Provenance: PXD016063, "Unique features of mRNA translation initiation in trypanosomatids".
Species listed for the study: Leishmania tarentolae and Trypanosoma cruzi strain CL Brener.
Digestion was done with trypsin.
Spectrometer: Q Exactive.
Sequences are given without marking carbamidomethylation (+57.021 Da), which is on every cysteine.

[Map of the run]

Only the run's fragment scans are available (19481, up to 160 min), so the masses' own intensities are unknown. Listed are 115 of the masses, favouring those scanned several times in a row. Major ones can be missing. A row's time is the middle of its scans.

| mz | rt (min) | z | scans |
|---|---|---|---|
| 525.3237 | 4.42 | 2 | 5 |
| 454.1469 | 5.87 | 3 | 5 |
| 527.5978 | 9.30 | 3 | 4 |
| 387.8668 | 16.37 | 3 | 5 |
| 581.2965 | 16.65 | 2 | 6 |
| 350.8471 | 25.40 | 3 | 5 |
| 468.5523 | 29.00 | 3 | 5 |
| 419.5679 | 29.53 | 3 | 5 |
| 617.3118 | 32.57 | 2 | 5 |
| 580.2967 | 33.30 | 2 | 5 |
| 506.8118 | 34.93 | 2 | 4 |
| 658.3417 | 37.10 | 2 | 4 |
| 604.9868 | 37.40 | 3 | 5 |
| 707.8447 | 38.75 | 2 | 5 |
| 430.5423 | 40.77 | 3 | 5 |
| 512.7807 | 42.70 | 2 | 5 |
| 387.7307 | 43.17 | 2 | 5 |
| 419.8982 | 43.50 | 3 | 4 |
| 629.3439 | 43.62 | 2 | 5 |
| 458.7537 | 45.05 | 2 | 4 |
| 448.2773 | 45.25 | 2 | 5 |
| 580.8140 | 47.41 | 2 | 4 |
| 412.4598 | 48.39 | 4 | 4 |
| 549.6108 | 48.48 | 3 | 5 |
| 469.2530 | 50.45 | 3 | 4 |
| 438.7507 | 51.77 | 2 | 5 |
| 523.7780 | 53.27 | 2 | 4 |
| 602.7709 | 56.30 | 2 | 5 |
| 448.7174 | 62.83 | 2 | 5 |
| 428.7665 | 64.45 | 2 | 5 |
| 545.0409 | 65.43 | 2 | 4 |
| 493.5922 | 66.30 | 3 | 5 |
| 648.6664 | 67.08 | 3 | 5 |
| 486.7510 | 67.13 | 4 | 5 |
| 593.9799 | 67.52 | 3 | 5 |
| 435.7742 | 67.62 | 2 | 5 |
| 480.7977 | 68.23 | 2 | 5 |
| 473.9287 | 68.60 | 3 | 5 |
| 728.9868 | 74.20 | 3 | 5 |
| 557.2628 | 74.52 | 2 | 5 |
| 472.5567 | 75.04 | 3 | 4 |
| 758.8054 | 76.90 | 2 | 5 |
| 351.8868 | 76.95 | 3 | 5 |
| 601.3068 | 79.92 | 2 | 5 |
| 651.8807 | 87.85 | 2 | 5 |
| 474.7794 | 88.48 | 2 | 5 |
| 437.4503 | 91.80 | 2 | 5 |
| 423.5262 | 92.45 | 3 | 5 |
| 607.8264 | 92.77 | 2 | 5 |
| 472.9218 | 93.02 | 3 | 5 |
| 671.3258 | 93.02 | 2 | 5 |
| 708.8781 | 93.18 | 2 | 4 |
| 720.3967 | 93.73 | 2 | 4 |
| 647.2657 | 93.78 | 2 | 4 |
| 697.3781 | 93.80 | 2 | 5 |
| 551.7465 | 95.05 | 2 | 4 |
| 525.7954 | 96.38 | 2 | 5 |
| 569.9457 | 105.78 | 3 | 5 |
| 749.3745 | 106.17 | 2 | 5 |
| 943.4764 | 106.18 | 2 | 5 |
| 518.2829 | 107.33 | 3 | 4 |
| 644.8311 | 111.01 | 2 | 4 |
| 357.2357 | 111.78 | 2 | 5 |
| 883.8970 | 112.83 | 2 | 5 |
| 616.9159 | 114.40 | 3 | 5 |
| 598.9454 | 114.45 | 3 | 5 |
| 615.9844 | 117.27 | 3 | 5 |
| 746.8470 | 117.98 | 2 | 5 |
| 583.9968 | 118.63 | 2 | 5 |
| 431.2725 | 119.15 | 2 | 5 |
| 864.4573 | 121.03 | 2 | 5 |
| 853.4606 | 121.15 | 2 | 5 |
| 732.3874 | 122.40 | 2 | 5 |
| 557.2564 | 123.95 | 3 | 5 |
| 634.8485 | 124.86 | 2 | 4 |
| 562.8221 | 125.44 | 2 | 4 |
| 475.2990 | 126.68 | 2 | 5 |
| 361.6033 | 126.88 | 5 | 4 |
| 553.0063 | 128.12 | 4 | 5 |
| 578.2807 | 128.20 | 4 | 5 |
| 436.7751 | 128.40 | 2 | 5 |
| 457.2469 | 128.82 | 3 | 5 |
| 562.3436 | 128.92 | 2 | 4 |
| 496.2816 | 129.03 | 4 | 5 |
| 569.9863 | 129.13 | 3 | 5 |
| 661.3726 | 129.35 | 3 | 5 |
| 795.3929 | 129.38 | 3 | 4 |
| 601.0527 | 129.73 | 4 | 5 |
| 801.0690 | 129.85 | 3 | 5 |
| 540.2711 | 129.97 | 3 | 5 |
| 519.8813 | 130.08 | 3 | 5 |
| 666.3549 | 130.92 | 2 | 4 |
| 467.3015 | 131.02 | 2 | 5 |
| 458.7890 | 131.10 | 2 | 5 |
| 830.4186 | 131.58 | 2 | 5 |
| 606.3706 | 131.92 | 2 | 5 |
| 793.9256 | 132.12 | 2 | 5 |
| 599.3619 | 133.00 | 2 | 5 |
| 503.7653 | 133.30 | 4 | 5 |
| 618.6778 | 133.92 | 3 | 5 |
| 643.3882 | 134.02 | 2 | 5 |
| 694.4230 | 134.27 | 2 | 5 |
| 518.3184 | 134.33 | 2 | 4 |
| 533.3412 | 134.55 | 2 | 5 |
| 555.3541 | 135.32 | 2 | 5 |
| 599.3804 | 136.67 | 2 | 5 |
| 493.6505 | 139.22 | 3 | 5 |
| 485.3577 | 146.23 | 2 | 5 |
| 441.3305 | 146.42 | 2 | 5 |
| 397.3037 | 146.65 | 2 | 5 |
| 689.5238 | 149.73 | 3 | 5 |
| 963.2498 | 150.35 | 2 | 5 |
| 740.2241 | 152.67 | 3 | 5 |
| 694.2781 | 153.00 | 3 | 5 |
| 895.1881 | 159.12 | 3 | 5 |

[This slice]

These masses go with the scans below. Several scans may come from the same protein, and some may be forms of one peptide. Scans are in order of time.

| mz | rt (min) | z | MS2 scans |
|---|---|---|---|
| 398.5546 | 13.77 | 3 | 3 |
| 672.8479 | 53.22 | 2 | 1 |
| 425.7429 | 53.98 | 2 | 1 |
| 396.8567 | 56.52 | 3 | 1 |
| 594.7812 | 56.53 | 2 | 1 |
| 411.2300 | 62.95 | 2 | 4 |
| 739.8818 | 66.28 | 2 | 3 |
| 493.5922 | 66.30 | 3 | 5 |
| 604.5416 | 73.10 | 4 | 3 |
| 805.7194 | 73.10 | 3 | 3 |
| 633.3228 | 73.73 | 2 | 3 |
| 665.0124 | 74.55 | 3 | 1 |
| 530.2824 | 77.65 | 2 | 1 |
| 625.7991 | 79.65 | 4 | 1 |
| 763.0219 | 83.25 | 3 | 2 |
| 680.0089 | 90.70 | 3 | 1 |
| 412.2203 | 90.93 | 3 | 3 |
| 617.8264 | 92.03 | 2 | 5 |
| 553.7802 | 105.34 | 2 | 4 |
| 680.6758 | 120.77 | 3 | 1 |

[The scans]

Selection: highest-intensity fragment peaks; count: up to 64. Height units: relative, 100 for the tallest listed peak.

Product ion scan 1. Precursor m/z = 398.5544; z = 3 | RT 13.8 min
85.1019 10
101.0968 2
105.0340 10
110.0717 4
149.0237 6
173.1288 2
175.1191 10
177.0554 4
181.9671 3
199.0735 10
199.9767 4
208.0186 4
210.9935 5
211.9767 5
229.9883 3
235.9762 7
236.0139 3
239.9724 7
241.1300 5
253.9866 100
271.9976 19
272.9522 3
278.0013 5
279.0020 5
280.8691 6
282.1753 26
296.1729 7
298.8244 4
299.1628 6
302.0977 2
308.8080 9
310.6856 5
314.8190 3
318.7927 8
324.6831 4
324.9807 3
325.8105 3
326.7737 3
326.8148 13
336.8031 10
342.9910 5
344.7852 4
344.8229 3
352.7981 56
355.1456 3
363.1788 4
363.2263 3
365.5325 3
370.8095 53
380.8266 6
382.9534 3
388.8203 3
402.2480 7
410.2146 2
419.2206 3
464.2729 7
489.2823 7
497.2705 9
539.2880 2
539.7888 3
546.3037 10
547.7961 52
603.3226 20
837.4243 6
Rank 1: VTRPHGGSGAVR (prob. 99%)
What each peak is: 110.0717 [immonium H], 173.1288 [a2], 175.1191 [y1], 296.1729 [b5 2+], 324.6831 [b6 2+], 365.5325 [y11 3+], 402.2480 [y4], 410.2146 [y9-H2O 2+], 419.2206 [y9 2+], 489.2823 [y5], 497.2705 [y10 2+], 539.2880 [y11-NH3 2+], 546.3037 [y6], 547.7961 [y11 2+], 603.3226 [y7], 837.4243 [y9]

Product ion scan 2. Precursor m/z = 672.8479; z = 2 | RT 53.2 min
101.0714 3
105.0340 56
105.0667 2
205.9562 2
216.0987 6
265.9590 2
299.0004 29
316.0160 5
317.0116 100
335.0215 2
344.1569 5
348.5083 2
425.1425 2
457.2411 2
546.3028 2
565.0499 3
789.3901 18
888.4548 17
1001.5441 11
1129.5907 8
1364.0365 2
Rank 1: SQQLVNENSVAR (prob. 90%)
What each peak is: 101.0714 [immonium Q], 216.0987 [b2], 344.1569 [b3], 457.2411 [b4], 546.3028 [y5], 789.3901 [y7], 888.4548 [y8], 1001.5441 [y9], 1129.5907 [y10]

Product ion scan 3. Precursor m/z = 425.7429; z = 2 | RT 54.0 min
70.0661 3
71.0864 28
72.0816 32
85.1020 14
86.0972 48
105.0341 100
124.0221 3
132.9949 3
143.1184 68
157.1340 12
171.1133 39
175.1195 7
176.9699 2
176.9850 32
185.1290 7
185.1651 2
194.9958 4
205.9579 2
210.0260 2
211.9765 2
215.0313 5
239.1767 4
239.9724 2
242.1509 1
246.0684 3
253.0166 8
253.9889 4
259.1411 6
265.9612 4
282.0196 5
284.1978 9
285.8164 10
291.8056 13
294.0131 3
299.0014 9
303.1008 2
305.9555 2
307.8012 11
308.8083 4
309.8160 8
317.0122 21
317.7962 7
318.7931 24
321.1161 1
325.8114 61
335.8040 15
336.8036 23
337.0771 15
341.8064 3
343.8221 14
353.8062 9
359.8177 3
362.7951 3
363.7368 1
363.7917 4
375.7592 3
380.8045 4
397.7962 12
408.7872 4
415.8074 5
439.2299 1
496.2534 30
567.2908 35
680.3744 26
Rank 1: AVLAGYTR (prob. 99%)
What each peak is: 72.0816 [immonium V], 86.0972 [immonium L/I], 143.1184 [a2], 171.1133 [b2], 175.1195 [y1], 242.1509 [int LAG], 259.1411 [y2-NH3], 284.1978 [b3], 439.2299 [y3], 496.2534 [y4], 567.2908 [y5], 680.3744 [y6]

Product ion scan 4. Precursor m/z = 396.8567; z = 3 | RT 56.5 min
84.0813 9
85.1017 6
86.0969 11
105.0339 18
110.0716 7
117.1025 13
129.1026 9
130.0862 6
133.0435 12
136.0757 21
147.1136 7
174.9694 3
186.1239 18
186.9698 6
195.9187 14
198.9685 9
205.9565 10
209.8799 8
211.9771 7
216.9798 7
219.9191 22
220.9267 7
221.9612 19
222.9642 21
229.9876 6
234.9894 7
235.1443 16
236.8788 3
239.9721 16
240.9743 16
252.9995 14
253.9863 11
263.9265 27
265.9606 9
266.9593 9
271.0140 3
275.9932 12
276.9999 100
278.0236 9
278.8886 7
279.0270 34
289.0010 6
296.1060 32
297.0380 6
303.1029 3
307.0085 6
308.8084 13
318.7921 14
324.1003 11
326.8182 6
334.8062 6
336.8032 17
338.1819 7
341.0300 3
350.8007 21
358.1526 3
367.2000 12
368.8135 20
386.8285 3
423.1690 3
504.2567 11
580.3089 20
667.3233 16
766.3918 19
Rank 1: VCYVYHGYK (prob. 90%)
What each peak is: 84.0813 [immonium K-NH3], 110.0716 [immonium H], 129.1026 [y1-H2O], 130.0862 [y1-NH3], 133.0435 [immonium C(cam)], 136.0757 [immonium Y], 147.1136 [y1], 367.2000 [y3], 423.1690 [b3], 504.2567 [y4], 667.3233 [y5], 766.3918 [y6]

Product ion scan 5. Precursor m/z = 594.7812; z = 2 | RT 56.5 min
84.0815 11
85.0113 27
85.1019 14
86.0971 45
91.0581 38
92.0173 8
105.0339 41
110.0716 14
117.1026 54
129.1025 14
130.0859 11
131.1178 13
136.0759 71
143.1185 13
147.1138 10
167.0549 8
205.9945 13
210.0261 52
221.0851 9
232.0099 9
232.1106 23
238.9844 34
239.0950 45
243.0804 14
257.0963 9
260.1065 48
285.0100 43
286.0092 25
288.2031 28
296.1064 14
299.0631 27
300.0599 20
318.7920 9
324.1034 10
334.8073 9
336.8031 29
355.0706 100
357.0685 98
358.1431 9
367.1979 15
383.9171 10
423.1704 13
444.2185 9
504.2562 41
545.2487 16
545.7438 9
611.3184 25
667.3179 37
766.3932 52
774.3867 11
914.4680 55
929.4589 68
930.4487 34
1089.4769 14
Same neutral mass as scan 4, at another charge and at about the same time. Shared peaks include scan 4's b3, y1, y3, y4, y5 and y6.
Rank 1: VCYVYHGYK (prob. 99%)
What each peak is: 84.0815 [immonium K-NH3], 110.0716 [immonium H], 129.1025 [y1-H2O], 130.0859 [y1-NH3], 136.0759 [immonium Y], 147.1138 [y1], 232.1106 [a2], 260.1065 [b2], 367.1979 [y3], 423.1704 [b3], 504.2562 [y4], 545.2487 [y8 2+], 667.3179 [y5], 766.3932 [y6], 929.4589 [y7], 1089.4769 [y8]

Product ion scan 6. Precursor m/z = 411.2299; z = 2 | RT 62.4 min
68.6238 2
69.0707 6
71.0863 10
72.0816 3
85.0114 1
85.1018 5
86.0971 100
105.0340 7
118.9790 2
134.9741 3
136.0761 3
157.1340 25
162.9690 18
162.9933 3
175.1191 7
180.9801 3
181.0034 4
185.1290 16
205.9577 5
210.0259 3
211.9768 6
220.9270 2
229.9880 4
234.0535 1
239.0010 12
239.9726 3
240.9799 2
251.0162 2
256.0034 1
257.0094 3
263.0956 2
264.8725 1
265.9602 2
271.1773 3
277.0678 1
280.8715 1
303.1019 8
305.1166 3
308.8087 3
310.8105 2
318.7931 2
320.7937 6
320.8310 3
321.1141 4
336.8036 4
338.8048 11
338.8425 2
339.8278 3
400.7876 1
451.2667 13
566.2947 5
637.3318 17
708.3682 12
Rank 1: IAADYLR (prob. 99%)
What each peak is: 86.0971 [immonium L/I], 136.0761 [immonium Y], 157.1340 [a2], 175.1191 [y1], 185.1290 [b2], 271.1773 [y2-NH3], 451.2667 [y3], 566.2947 [y4], 637.3318 [y5], 708.3682 [y6]

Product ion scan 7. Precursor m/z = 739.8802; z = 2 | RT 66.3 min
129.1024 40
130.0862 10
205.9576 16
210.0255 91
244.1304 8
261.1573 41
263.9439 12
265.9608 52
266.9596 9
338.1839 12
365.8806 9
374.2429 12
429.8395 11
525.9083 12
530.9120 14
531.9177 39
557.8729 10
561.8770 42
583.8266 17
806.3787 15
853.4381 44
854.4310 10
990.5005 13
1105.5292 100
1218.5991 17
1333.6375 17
Rank 1: GRVYESNLADLNK (prob. 90%)
What each peak is: 129.1024 [y1-H2O], 130.0862 [y1-NH3], 244.1304 [y2-NH3], 261.1573 [y2], 374.2429 [y3], 806.3787 [b7], 990.5005 [b9], 1105.5292 [b10], 1218.5991 [b11]

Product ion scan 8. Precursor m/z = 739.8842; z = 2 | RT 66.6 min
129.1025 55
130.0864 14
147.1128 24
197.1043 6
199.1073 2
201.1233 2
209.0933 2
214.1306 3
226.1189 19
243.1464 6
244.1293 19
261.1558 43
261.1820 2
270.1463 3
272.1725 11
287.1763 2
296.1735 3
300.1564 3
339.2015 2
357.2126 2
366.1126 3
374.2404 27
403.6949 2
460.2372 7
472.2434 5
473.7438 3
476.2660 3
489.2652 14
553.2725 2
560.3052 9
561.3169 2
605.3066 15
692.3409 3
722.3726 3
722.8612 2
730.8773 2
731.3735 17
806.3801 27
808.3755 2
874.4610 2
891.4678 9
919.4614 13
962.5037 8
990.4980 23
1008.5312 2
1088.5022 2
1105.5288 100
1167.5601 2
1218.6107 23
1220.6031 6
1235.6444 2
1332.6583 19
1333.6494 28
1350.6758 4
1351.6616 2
The same precursor as scan 7 and at about the same time. Shared peaks include scan 7's b7, b9, b10, b11, y2 and y3.
Rank 1: GRVYESNLADLNK (prob. 99%)
What each peak is: 129.1025 [y1-H2O], 130.0864 [y1-NH3], 147.1128 [y1], 197.1043 [b2-NH3], 214.1306 [b2], 243.1464 [y2-H2O], 244.1293 [y2-NH3], 261.1558 [y2], 296.1735 [b3-NH3], 300.1564 [int LAD], 357.2126 [y3-NH3], 374.2404 [y3], 403.6949 [b7 2+], 460.2372 [b8 2+], 472.2434 [y4-NH3], 476.2660 [b4], 489.2652 [y4], 553.2725 [b10 2+], 560.3052 [y5], 605.3066 [b5], 692.3409 [b6], 730.8773 [p-H2O 2+], 731.3735 [p-NH3 2+], 806.3801 [b7], 874.4610 [y8], 891.4678 [a8], 919.4614 [b8], 962.5037 [a9], 990.4980 [b9], 1088.5022 [b10-NH3], 1105.5288 [b10], 1218.6107 [b11], 1332.6583 [b12]

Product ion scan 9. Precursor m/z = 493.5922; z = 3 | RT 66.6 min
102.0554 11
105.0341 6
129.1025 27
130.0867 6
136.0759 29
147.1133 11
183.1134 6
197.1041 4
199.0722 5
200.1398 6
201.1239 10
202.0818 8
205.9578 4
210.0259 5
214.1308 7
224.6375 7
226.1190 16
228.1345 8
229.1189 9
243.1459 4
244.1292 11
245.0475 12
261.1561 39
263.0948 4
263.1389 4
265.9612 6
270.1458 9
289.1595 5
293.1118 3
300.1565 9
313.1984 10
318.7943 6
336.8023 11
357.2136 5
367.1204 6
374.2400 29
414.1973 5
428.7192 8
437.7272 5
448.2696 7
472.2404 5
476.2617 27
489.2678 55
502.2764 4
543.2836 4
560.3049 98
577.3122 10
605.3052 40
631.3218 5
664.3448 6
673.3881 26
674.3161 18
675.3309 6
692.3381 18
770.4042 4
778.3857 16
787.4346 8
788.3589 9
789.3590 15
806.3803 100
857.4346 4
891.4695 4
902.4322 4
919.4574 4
The same neutral mass as scan 8, in a different charge state and at about the same time. The peaks in common include scan 8's b6, b7, b8, y1, y2, y3, y4 and y5.
Rank 1: GRVYESNLADLNK (prob. 99%)
What each peak is: 102.0554 [immonium E], 129.1025 [y1-H2O], 130.0867 [y1-NH3], 136.0759 [immonium Y], 147.1133 [y1], 197.1041 [b2-NH3], 200.1398 [int NL-CO], 201.1239 [int DL-CO], 202.0818 [int SN], 214.1308 [b2], 228.1345 [int NL], 229.1189 [int DL], 243.1459 [y2-H2O], 244.1292 [y2-NH3], 261.1561 [y2], 263.1389 [int VY], 293.1118 [int YE], 300.1565 [int LAD], 313.1984 [b3], 357.2136 [y3-NH3], 374.2400 [y3], 414.1973 [int NLAD], 448.2696 [a4], 472.2404 [y4-NH3], 476.2617 [b4], 489.2678 [y4], 543.2836 [y5-NH3], 560.3049 [y5], 577.3122 [a5], 605.3052 [b5], 664.3448 [a6], 673.3881 [y6], 692.3381 [b6], 770.4042 [y7-NH3], 778.3857 [a7], 787.4346 [y7], 789.3590 [b7-NH3], 806.3803 [b7], 857.4346 [y8-NH3], 891.4695 [a8], 902.4322 [b8-NH3], 919.4574 [b8]

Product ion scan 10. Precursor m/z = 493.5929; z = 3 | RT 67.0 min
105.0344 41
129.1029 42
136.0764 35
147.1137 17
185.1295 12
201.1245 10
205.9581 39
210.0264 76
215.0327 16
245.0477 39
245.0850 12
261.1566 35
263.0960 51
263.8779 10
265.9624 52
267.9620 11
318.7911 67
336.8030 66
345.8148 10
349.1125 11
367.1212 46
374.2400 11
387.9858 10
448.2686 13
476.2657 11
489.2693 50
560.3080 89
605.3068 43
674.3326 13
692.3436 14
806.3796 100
The same precursor as scan 9 and at about the same time. The peaks in common include that scan's b5, b6, b7, y1, y2, y3, y4 and y5.
Rank 1: GRVYESNLADLNK (prob. 99%)
What each peak is: 129.1029 [y1-H2O], 136.0764 [immonium Y], 147.1137 [y1], 261.1566 [y2], 374.2400 [y3], 448.2686 [a4], 476.2657 [b4], 489.2693 [y4], 560.3080 [y5], 605.3068 [b5], 674.3326 [b6-H2O], 692.3436 [b6], 806.3796 [b7]

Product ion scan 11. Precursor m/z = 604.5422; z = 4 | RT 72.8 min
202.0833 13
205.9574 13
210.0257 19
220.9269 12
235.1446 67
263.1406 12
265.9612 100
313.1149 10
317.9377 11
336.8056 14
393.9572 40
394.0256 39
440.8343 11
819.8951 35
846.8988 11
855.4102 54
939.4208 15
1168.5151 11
Rank 1: VYESNLADLNKTQGDDDAYRK (prob. 90%)
What each peak is: 202.0833 [int SN], 235.1446 [a2], 263.1406 [b2], 819.8951 [y14 2+], 846.8988 [y15-NH3 2+], 855.4102 [y15 2+], 939.4208 [y8], 1168.5151 [y10]

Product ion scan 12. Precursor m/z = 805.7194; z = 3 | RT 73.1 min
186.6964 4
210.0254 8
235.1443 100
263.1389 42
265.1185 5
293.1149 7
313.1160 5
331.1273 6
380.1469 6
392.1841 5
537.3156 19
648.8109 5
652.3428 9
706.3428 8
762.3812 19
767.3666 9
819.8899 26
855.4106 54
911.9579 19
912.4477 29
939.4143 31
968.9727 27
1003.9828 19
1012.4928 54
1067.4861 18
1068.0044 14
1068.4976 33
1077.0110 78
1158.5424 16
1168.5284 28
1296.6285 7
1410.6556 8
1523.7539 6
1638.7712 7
Same neutral mass as scan 11, at another charge and at about the same time. The peaks in common include that scan's b2, y8, y10, y14 2+ and y15 2+.
Rank 1: VYESNLADLNKTQGDDDAYRK (prob. 99%)
What each peak is: 235.1443 [a2], 263.1389 [b2], 265.1185 [int YE-CO], 293.1149 [int YE], 313.1160 [int ESN-H2O], 331.1273 [int ESN], 380.1469 [int YES], 392.1841 [b3], 537.3156 [y4], 648.8109 [y11 2+], 652.3428 [y5], 706.3428 [b6], 762.3812 [y13 2+], 767.3666 [y6], 819.8899 [y14 2+], 855.4106 [y15 2+], 911.9579 [y16 2+], 939.4143 [y8], 968.9727 [y17 2+], 1003.9828 [y18-NH3 2+], 1012.4928 [y18 2+], 1067.4861 [y9], 1068.0044 [y19-H2O 2+], 1068.4976 [y19-NH3 2+], 1077.0110 [y19 2+], 1158.5424 [y20 2+], 1168.5284 [y10], 1296.6285 [y11], 1410.6556 [y12], 1523.7539 [y13], 1638.7712 [y14]

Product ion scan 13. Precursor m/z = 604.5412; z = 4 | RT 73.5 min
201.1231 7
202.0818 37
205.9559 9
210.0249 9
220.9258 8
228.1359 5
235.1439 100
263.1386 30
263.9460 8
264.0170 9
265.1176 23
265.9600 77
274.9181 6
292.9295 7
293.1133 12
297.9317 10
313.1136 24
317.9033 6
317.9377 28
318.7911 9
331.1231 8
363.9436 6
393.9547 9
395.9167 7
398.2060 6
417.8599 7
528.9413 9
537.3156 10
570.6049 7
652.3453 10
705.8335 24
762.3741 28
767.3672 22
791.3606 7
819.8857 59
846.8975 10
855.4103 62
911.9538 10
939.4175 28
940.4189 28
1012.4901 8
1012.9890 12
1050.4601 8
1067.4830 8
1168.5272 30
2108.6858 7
The same neutral mass as scan 12, at another charge and at about the same time. Recurring here: scan 12's y8, y9, y10, y13 2+, y14 2+, y15 2+, y16 2+ and y18 2+.
Rank 1: VYESNLADLNKTQGDDDAYRK (prob. 99%)
What each peak is: 202.0818 [int SN], 228.1359 [int NL], 235.1439 [a2], 263.1386 [b2], 265.1176 [int YE-CO], 293.1133 [int YE], 313.1136 [int ESN-H2O], 331.1231 [int ESN], 537.3156 [y4], 570.6049 [y15 3+], 652.3453 [y5], 705.8335 [y12 2+], 762.3741 [y13 2+], 767.3672 [y6], 819.8857 [y14 2+], 846.8975 [y15-NH3 2+], 855.4103 [y15 2+], 911.9538 [y16 2+], 939.4175 [y8], 940.4189 [y8 iso1], 1012.4901 [y18 2+], 1012.9890 [y18 2+ iso1], 1050.4601 [y9-NH3], 1067.4830 [y9], 1168.5272 [y10]

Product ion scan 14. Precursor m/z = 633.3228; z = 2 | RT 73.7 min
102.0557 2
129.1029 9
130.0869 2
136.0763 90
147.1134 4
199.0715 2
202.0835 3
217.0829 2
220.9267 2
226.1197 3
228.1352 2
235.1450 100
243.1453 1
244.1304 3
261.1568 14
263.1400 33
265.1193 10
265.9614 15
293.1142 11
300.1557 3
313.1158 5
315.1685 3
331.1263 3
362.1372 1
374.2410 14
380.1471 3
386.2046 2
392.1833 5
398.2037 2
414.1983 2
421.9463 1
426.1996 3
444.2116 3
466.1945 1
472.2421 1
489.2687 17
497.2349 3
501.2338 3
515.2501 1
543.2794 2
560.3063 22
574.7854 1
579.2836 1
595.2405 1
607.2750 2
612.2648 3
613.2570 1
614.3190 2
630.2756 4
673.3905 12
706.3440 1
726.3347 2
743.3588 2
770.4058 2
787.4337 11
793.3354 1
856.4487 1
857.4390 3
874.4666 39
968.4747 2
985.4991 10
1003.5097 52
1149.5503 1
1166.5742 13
Compared with scan 8, this peptide measures about 213.12 Da lighter. Shared peaks include that scan's y1, y2, y3, y4, y5 and y8. Shifted by that mass: that scan's b4 to 263.1400 (b2 here), b5 to 392.1833 (b3 here), b8 to 706.3440 (b6 here).
Rank 1: VYESNLADLNK (prob. 99%)
What each peak is: 102.0557 [immonium E], 129.1029 [y1-H2O], 130.0869 [y1-NH3], 136.0763 [immonium Y], 147.1134 [y1], 199.0715 [int ES-H2O], 202.0835 [int SN], 217.0829 [int ES], 228.1352 [int NL], 235.1450 [a2], 243.1453 [y2-H2O], 244.1304 [y2-NH3], 261.1568 [y2], 263.1400 [b2], 265.1193 [int YE-CO], 293.1142 [int YE], 300.1557 [int LAD], 313.1158 [int ESN-H2O], 315.1685 [int SNL], 331.1263 [int ESN], 362.1372 [int YES-H2O], 374.2410 [y3], 380.1471 [int YES], 386.2046 [int SNLA], 392.1833 [b3], 414.1983 [int NLAD], 444.2116 [int ESNL], 472.2421 [y4-NH3], 489.2687 [y4], 543.2794 [y5-NH3], 560.3063 [y5], 574.7854 [y10-H2O 2+], 673.3905 [y6], 706.3440 [b6], 770.4058 [y7-NH3], 787.4337 [y7], 856.4487 [y8-H2O], 857.4390 [y8-NH3], 874.4666 [y8], 985.4991 [y9-H2O], 1003.5097 [y9], 1149.5503 [y10-NH3], 1166.5742 [y10]

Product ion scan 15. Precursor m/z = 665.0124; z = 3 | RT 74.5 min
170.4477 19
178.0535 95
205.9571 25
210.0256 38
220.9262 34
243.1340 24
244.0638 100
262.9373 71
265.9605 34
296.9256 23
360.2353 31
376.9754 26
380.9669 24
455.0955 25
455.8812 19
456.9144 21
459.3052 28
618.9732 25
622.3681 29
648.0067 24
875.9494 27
Rank 1: IENVNTKEDAAWYVGKR (prob. 85%)
What each peak is: 243.1340 [b2], 360.2353 [y3], 459.3052 [y4], 622.3681 [y5], 875.9494 [y15 2+]

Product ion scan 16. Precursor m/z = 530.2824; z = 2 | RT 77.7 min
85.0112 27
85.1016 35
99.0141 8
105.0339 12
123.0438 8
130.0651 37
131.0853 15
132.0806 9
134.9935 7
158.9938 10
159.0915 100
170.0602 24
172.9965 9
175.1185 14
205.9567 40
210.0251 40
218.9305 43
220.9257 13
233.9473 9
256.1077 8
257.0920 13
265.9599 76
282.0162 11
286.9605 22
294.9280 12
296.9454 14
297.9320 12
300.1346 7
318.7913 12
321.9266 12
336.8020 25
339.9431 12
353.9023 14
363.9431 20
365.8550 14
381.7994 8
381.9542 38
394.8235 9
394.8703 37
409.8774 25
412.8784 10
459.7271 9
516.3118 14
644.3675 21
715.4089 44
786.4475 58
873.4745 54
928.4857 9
Rank 1: WSAAQEVIR (prob. 99%)
What each peak is: 159.0915 [immonium W], 175.1185 [y1], 256.1077 [b2-H2O], 516.3118 [y4], 644.3675 [y5], 715.4089 [y6], 786.4475 [y7], 873.4745 [y8]

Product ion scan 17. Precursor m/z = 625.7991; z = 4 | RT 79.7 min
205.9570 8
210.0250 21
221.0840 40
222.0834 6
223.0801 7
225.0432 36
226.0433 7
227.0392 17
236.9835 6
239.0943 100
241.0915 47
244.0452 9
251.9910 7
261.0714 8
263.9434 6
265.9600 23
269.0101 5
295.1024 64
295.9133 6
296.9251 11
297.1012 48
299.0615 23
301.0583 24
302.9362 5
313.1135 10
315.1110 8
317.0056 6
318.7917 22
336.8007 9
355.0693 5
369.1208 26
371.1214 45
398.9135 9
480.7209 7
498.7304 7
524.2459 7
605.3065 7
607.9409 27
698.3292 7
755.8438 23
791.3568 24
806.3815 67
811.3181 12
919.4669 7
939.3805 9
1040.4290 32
Against scan 9, the neutral mass is about 1021.41 Da heavier. The peaks in common include that scan's b5, b7 and b8.
Rank 1: GRVYESNLADLNKTQGDDDAYR (prob. 90%)
What each peak is: 524.2459 [y4], 605.3065 [b5], 698.3292 [y12 2+], 755.8438 [y13 2+], 791.3568 [y14 2+], 806.3815 [b7], 811.3181 [y7], 919.4669 [b8], 939.3805 [y8], 1040.4290 [y9]

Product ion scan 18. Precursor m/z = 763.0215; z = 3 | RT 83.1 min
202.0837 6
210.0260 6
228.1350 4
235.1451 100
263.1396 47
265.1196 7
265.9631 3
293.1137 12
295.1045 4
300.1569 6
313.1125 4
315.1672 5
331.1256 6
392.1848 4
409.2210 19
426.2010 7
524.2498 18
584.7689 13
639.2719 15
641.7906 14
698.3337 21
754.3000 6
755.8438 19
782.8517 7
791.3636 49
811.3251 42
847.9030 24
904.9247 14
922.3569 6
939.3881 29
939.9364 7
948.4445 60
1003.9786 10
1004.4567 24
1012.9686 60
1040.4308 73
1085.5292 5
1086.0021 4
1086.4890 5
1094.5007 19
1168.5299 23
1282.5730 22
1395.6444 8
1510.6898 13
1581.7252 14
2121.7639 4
Compared with scan 13, the neutral mass is about 128.09 Da lighter. Shared peaks include scan 13's b2. Moved by the same mass: scan 13's y4 to 409.2210 (y3 here), y5 to 524.2498 (y4 here), y6 to 639.2719 (y5 here), y8 to 811.3251 (y7 here), y9 to 939.3881 (y8 here).
Rank 1: VYESNLADLNKTQGDDDAYR (prob. 99%)
What each peak is: 202.0837 [int SN], 228.1350 [int NL], 235.1451 [a2], 263.1396 [b2], 265.1196 [int YE-CO], 293.1137 [int YE], 300.1569 [int LAD], 315.1672 [int SNL], 331.1256 [int ESN], 392.1848 [b3], 409.2210 [y3], 524.2498 [y4], 584.7689 [y10 2+], 639.2719 [y5], 641.7906 [y11 2+], 698.3337 [y12 2+], 754.3000 [y6], 755.8438 [y13 2+], 782.8517 [y14-NH3 2+], 791.3636 [y14 2+], 811.3251 [y7], 847.9030 [y15 2+], 904.9247 [y16 2+], 922.3569 [y8-NH3], 939.3881 [y8], 939.9364 [b17 2+], 948.4445 [y17 2+], 1004.4567 [y18-NH3 2+], 1012.9686 [y18 2+], 1040.4308 [y9], 1094.5007 [y19 2+], 1168.5299 [y10], 1282.5730 [y11], 1395.6444 [y12], 1510.6898 [y13], 1581.7252 [y14]

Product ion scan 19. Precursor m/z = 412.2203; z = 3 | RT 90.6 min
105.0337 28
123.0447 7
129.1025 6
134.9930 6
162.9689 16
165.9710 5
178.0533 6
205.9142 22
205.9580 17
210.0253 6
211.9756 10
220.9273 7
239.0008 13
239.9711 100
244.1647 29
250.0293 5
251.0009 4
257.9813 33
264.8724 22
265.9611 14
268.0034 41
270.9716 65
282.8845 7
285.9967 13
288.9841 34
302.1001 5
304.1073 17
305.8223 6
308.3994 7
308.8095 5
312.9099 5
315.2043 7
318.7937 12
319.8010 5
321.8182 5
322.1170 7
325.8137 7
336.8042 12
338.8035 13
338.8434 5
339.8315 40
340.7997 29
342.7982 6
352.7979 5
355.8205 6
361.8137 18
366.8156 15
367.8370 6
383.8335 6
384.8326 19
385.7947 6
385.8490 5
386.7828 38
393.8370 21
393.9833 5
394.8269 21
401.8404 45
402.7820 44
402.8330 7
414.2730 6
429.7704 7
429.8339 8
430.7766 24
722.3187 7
Rank 1: KEWYDVVAPK (prob. 90%)
What each peak is: 129.1025 [y1-H2O], 244.1647 [y2], 315.2043 [y3], 414.2730 [y4], 722.3187 [b5]

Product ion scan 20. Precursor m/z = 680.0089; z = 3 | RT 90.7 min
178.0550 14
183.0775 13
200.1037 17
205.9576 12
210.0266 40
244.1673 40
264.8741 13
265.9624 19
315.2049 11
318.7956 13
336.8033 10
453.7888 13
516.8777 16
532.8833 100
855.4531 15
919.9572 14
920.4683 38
Rank 1: AQETMSRKEWYDVVAPK (prob. 90%)
What each peak is: 183.0775 [b2-NH3], 200.1037 [b2], 244.1673 [y2], 315.2049 [y3], 855.4531 [y14 2+], 919.9572 [y15 2+]

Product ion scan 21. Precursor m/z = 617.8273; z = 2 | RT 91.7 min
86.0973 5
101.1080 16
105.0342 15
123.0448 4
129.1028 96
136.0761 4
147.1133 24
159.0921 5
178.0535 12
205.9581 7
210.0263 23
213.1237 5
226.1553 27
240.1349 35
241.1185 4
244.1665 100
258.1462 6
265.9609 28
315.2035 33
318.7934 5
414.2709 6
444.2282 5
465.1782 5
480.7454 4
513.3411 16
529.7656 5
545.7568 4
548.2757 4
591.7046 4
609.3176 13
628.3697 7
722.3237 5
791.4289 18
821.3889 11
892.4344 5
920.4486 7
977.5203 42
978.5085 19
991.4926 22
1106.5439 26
The same neutral mass as scan 19, at another charge. Recurring here: scan 19's b5, y2, y3 and y4.
Rank 1: KEWYDVVAPK (prob. 99%)
What each peak is: 101.1080 [a1], 129.1028 [y1-H2O], 136.0761 [immonium Y], 147.1133 [y1], 159.0921 [immonium W], 226.1553 [y2-H2O], 240.1349 [b2-H2O], 241.1185 [b2-NH3], 244.1665 [y2], 258.1462 [b2], 315.2035 [y3], 414.2709 [y4], 444.2282 [b3], 465.1782 [int WYD], 480.7454 [y8-NH3 2+], 513.3411 [y5], 609.3176 [p-NH3 2+], 628.3697 [y6], 722.3237 [b5], 791.4289 [y7], 821.3889 [b6], 920.4486 [b7], 977.5203 [y8], 991.4926 [b8], 1106.5439 [y9]

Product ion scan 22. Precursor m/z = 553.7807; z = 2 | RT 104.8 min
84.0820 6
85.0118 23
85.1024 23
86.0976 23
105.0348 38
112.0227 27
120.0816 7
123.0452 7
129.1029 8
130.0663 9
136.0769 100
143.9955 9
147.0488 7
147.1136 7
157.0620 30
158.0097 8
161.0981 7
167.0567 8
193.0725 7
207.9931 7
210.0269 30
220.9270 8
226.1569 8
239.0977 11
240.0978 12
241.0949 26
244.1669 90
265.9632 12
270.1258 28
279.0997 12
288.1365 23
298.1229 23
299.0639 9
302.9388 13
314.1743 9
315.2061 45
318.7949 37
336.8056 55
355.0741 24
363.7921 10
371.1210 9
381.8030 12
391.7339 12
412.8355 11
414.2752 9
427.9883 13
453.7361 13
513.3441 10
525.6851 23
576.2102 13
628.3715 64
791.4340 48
Compared with scan 19, this peptide measures about 128.09 Da lighter. Recurring here: that scan's y2, y3 and y4.
Rank 1: EWYDVVAPK (prob. 99%)
What each peak is: 84.0820 [immonium K-NH3], 129.1029 [y1-H2O], 136.0769 [immonium Y], 147.1136 [y1], 226.1569 [y2-H2O], 244.1669 [y2], 288.1365 [a2], 298.1229 [b2-H2O], 314.1743 [int DVV], 315.2061 [y3], 414.2752 [y4], 513.3441 [y5], 576.2102 [b4-H2O], 628.3715 [y6], 791.4340 [y7]

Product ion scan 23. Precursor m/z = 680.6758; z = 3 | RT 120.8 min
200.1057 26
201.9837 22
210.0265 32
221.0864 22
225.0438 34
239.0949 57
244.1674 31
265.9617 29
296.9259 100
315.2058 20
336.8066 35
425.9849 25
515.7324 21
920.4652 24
Rank 1: AQETMSRKEWYDVVAPK selected as M+2 (prob. 60%)
What each peak is: 200.1057 [b2], 244.1674 [y2], 315.2058 [y3]

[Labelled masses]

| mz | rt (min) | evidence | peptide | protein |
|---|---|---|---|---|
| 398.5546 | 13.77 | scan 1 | VTRPHGGSGAVR | Ribosomal protein L35A, putative (Q4E581) |
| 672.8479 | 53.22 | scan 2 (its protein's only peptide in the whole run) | SQQLVNENSVAR | DUF4460 domain-containing protein (Q4DN28) (rests on one peptide) |
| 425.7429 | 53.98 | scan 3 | AVLAGYTR | Ribosomal protein L35A, putative (Q4E581) |
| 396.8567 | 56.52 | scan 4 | VCYVYHGYK | Ribosomal protein L35A, putative (Q4E581) |
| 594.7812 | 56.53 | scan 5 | VCYVYHGYK | Ribosomal protein L35A, putative (Q4E581) |
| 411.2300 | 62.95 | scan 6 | IAADYLR | Tc00.1047053511001.9 (or a close relative) |
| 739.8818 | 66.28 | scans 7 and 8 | GRVYESNLADLNK | Tc00.1047053511001.9 (or a close relative) |
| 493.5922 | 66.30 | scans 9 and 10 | GRVYESNLADLNK | Tc00.1047053511001.9 (or a close relative) |
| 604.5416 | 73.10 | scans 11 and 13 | VYESNLADLNKTQGDDDAYRK | Tc00.1047053511001.9 (or a close relative) |
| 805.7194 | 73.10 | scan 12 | VYESNLADLNKTQGDDDAYRK | Tc00.1047053511001.9 (or a close relative) |
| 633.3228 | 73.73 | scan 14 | VYESNLADLNK | Tc00.1047053511001.9 (or a close relative) |
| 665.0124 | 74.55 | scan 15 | IENVNTKEDAAWYVGKR | Ribosomal protein L35A, putative (Q4E581) |
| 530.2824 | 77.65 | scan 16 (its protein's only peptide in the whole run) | WSAAQEVIR | SET domain-containing protein (Q4DZM0) (rests on one peptide) |
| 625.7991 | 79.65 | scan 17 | GRVYESNLADLNKTQGDDDAYR | Tc00.1047053511001.9 (or a close relative) |
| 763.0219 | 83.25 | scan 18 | VYESNLADLNKTQGDDDAYR | Tc00.1047053511001.9 (or a close relative) |
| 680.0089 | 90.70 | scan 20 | AQETMSRKEWYDVVAPK | Tc00.1047053511001.9 |
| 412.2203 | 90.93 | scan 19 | KEWYDVVAPK | Tc00.1047053511001.9 (or a close relative) |
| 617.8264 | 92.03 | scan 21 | KEWYDVVAPK | Tc00.1047053511001.9 (or a close relative) |
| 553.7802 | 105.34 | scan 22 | EWYDVVAPK | Tc00.1047053511001.9 (or a close relative) |
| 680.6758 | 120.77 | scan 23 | AQETMSRKEWYDVVAPK selected as M+2 (uncertain) | Tc00.1047053511001.9, if the peptide is right |

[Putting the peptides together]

- Scans 1, 3, 4, 5 and 15: 4 peptides of Ribosomal protein L35A, putative (Tc00.1047053506559.470, Q4E581, Trypanosoma cruzi). These scans cover residues 42-49, 63-88 and 112-123 of its 149 residues.
- Scans 6, 7, 8, 9, 10, 11, 12, 13, 14, 17, 18, 19, 20, 21 and 22: 9 peptides of Small ribosomal subunit protein eS1B (Tc00.1047053511001.9, Q4DZ41, Trypanosoma cruzi). These scans cover residues 20-36 and 56-85 of its 261 residues. 8 of the peptides could also come from a close relative. Scan 23 may belong here too.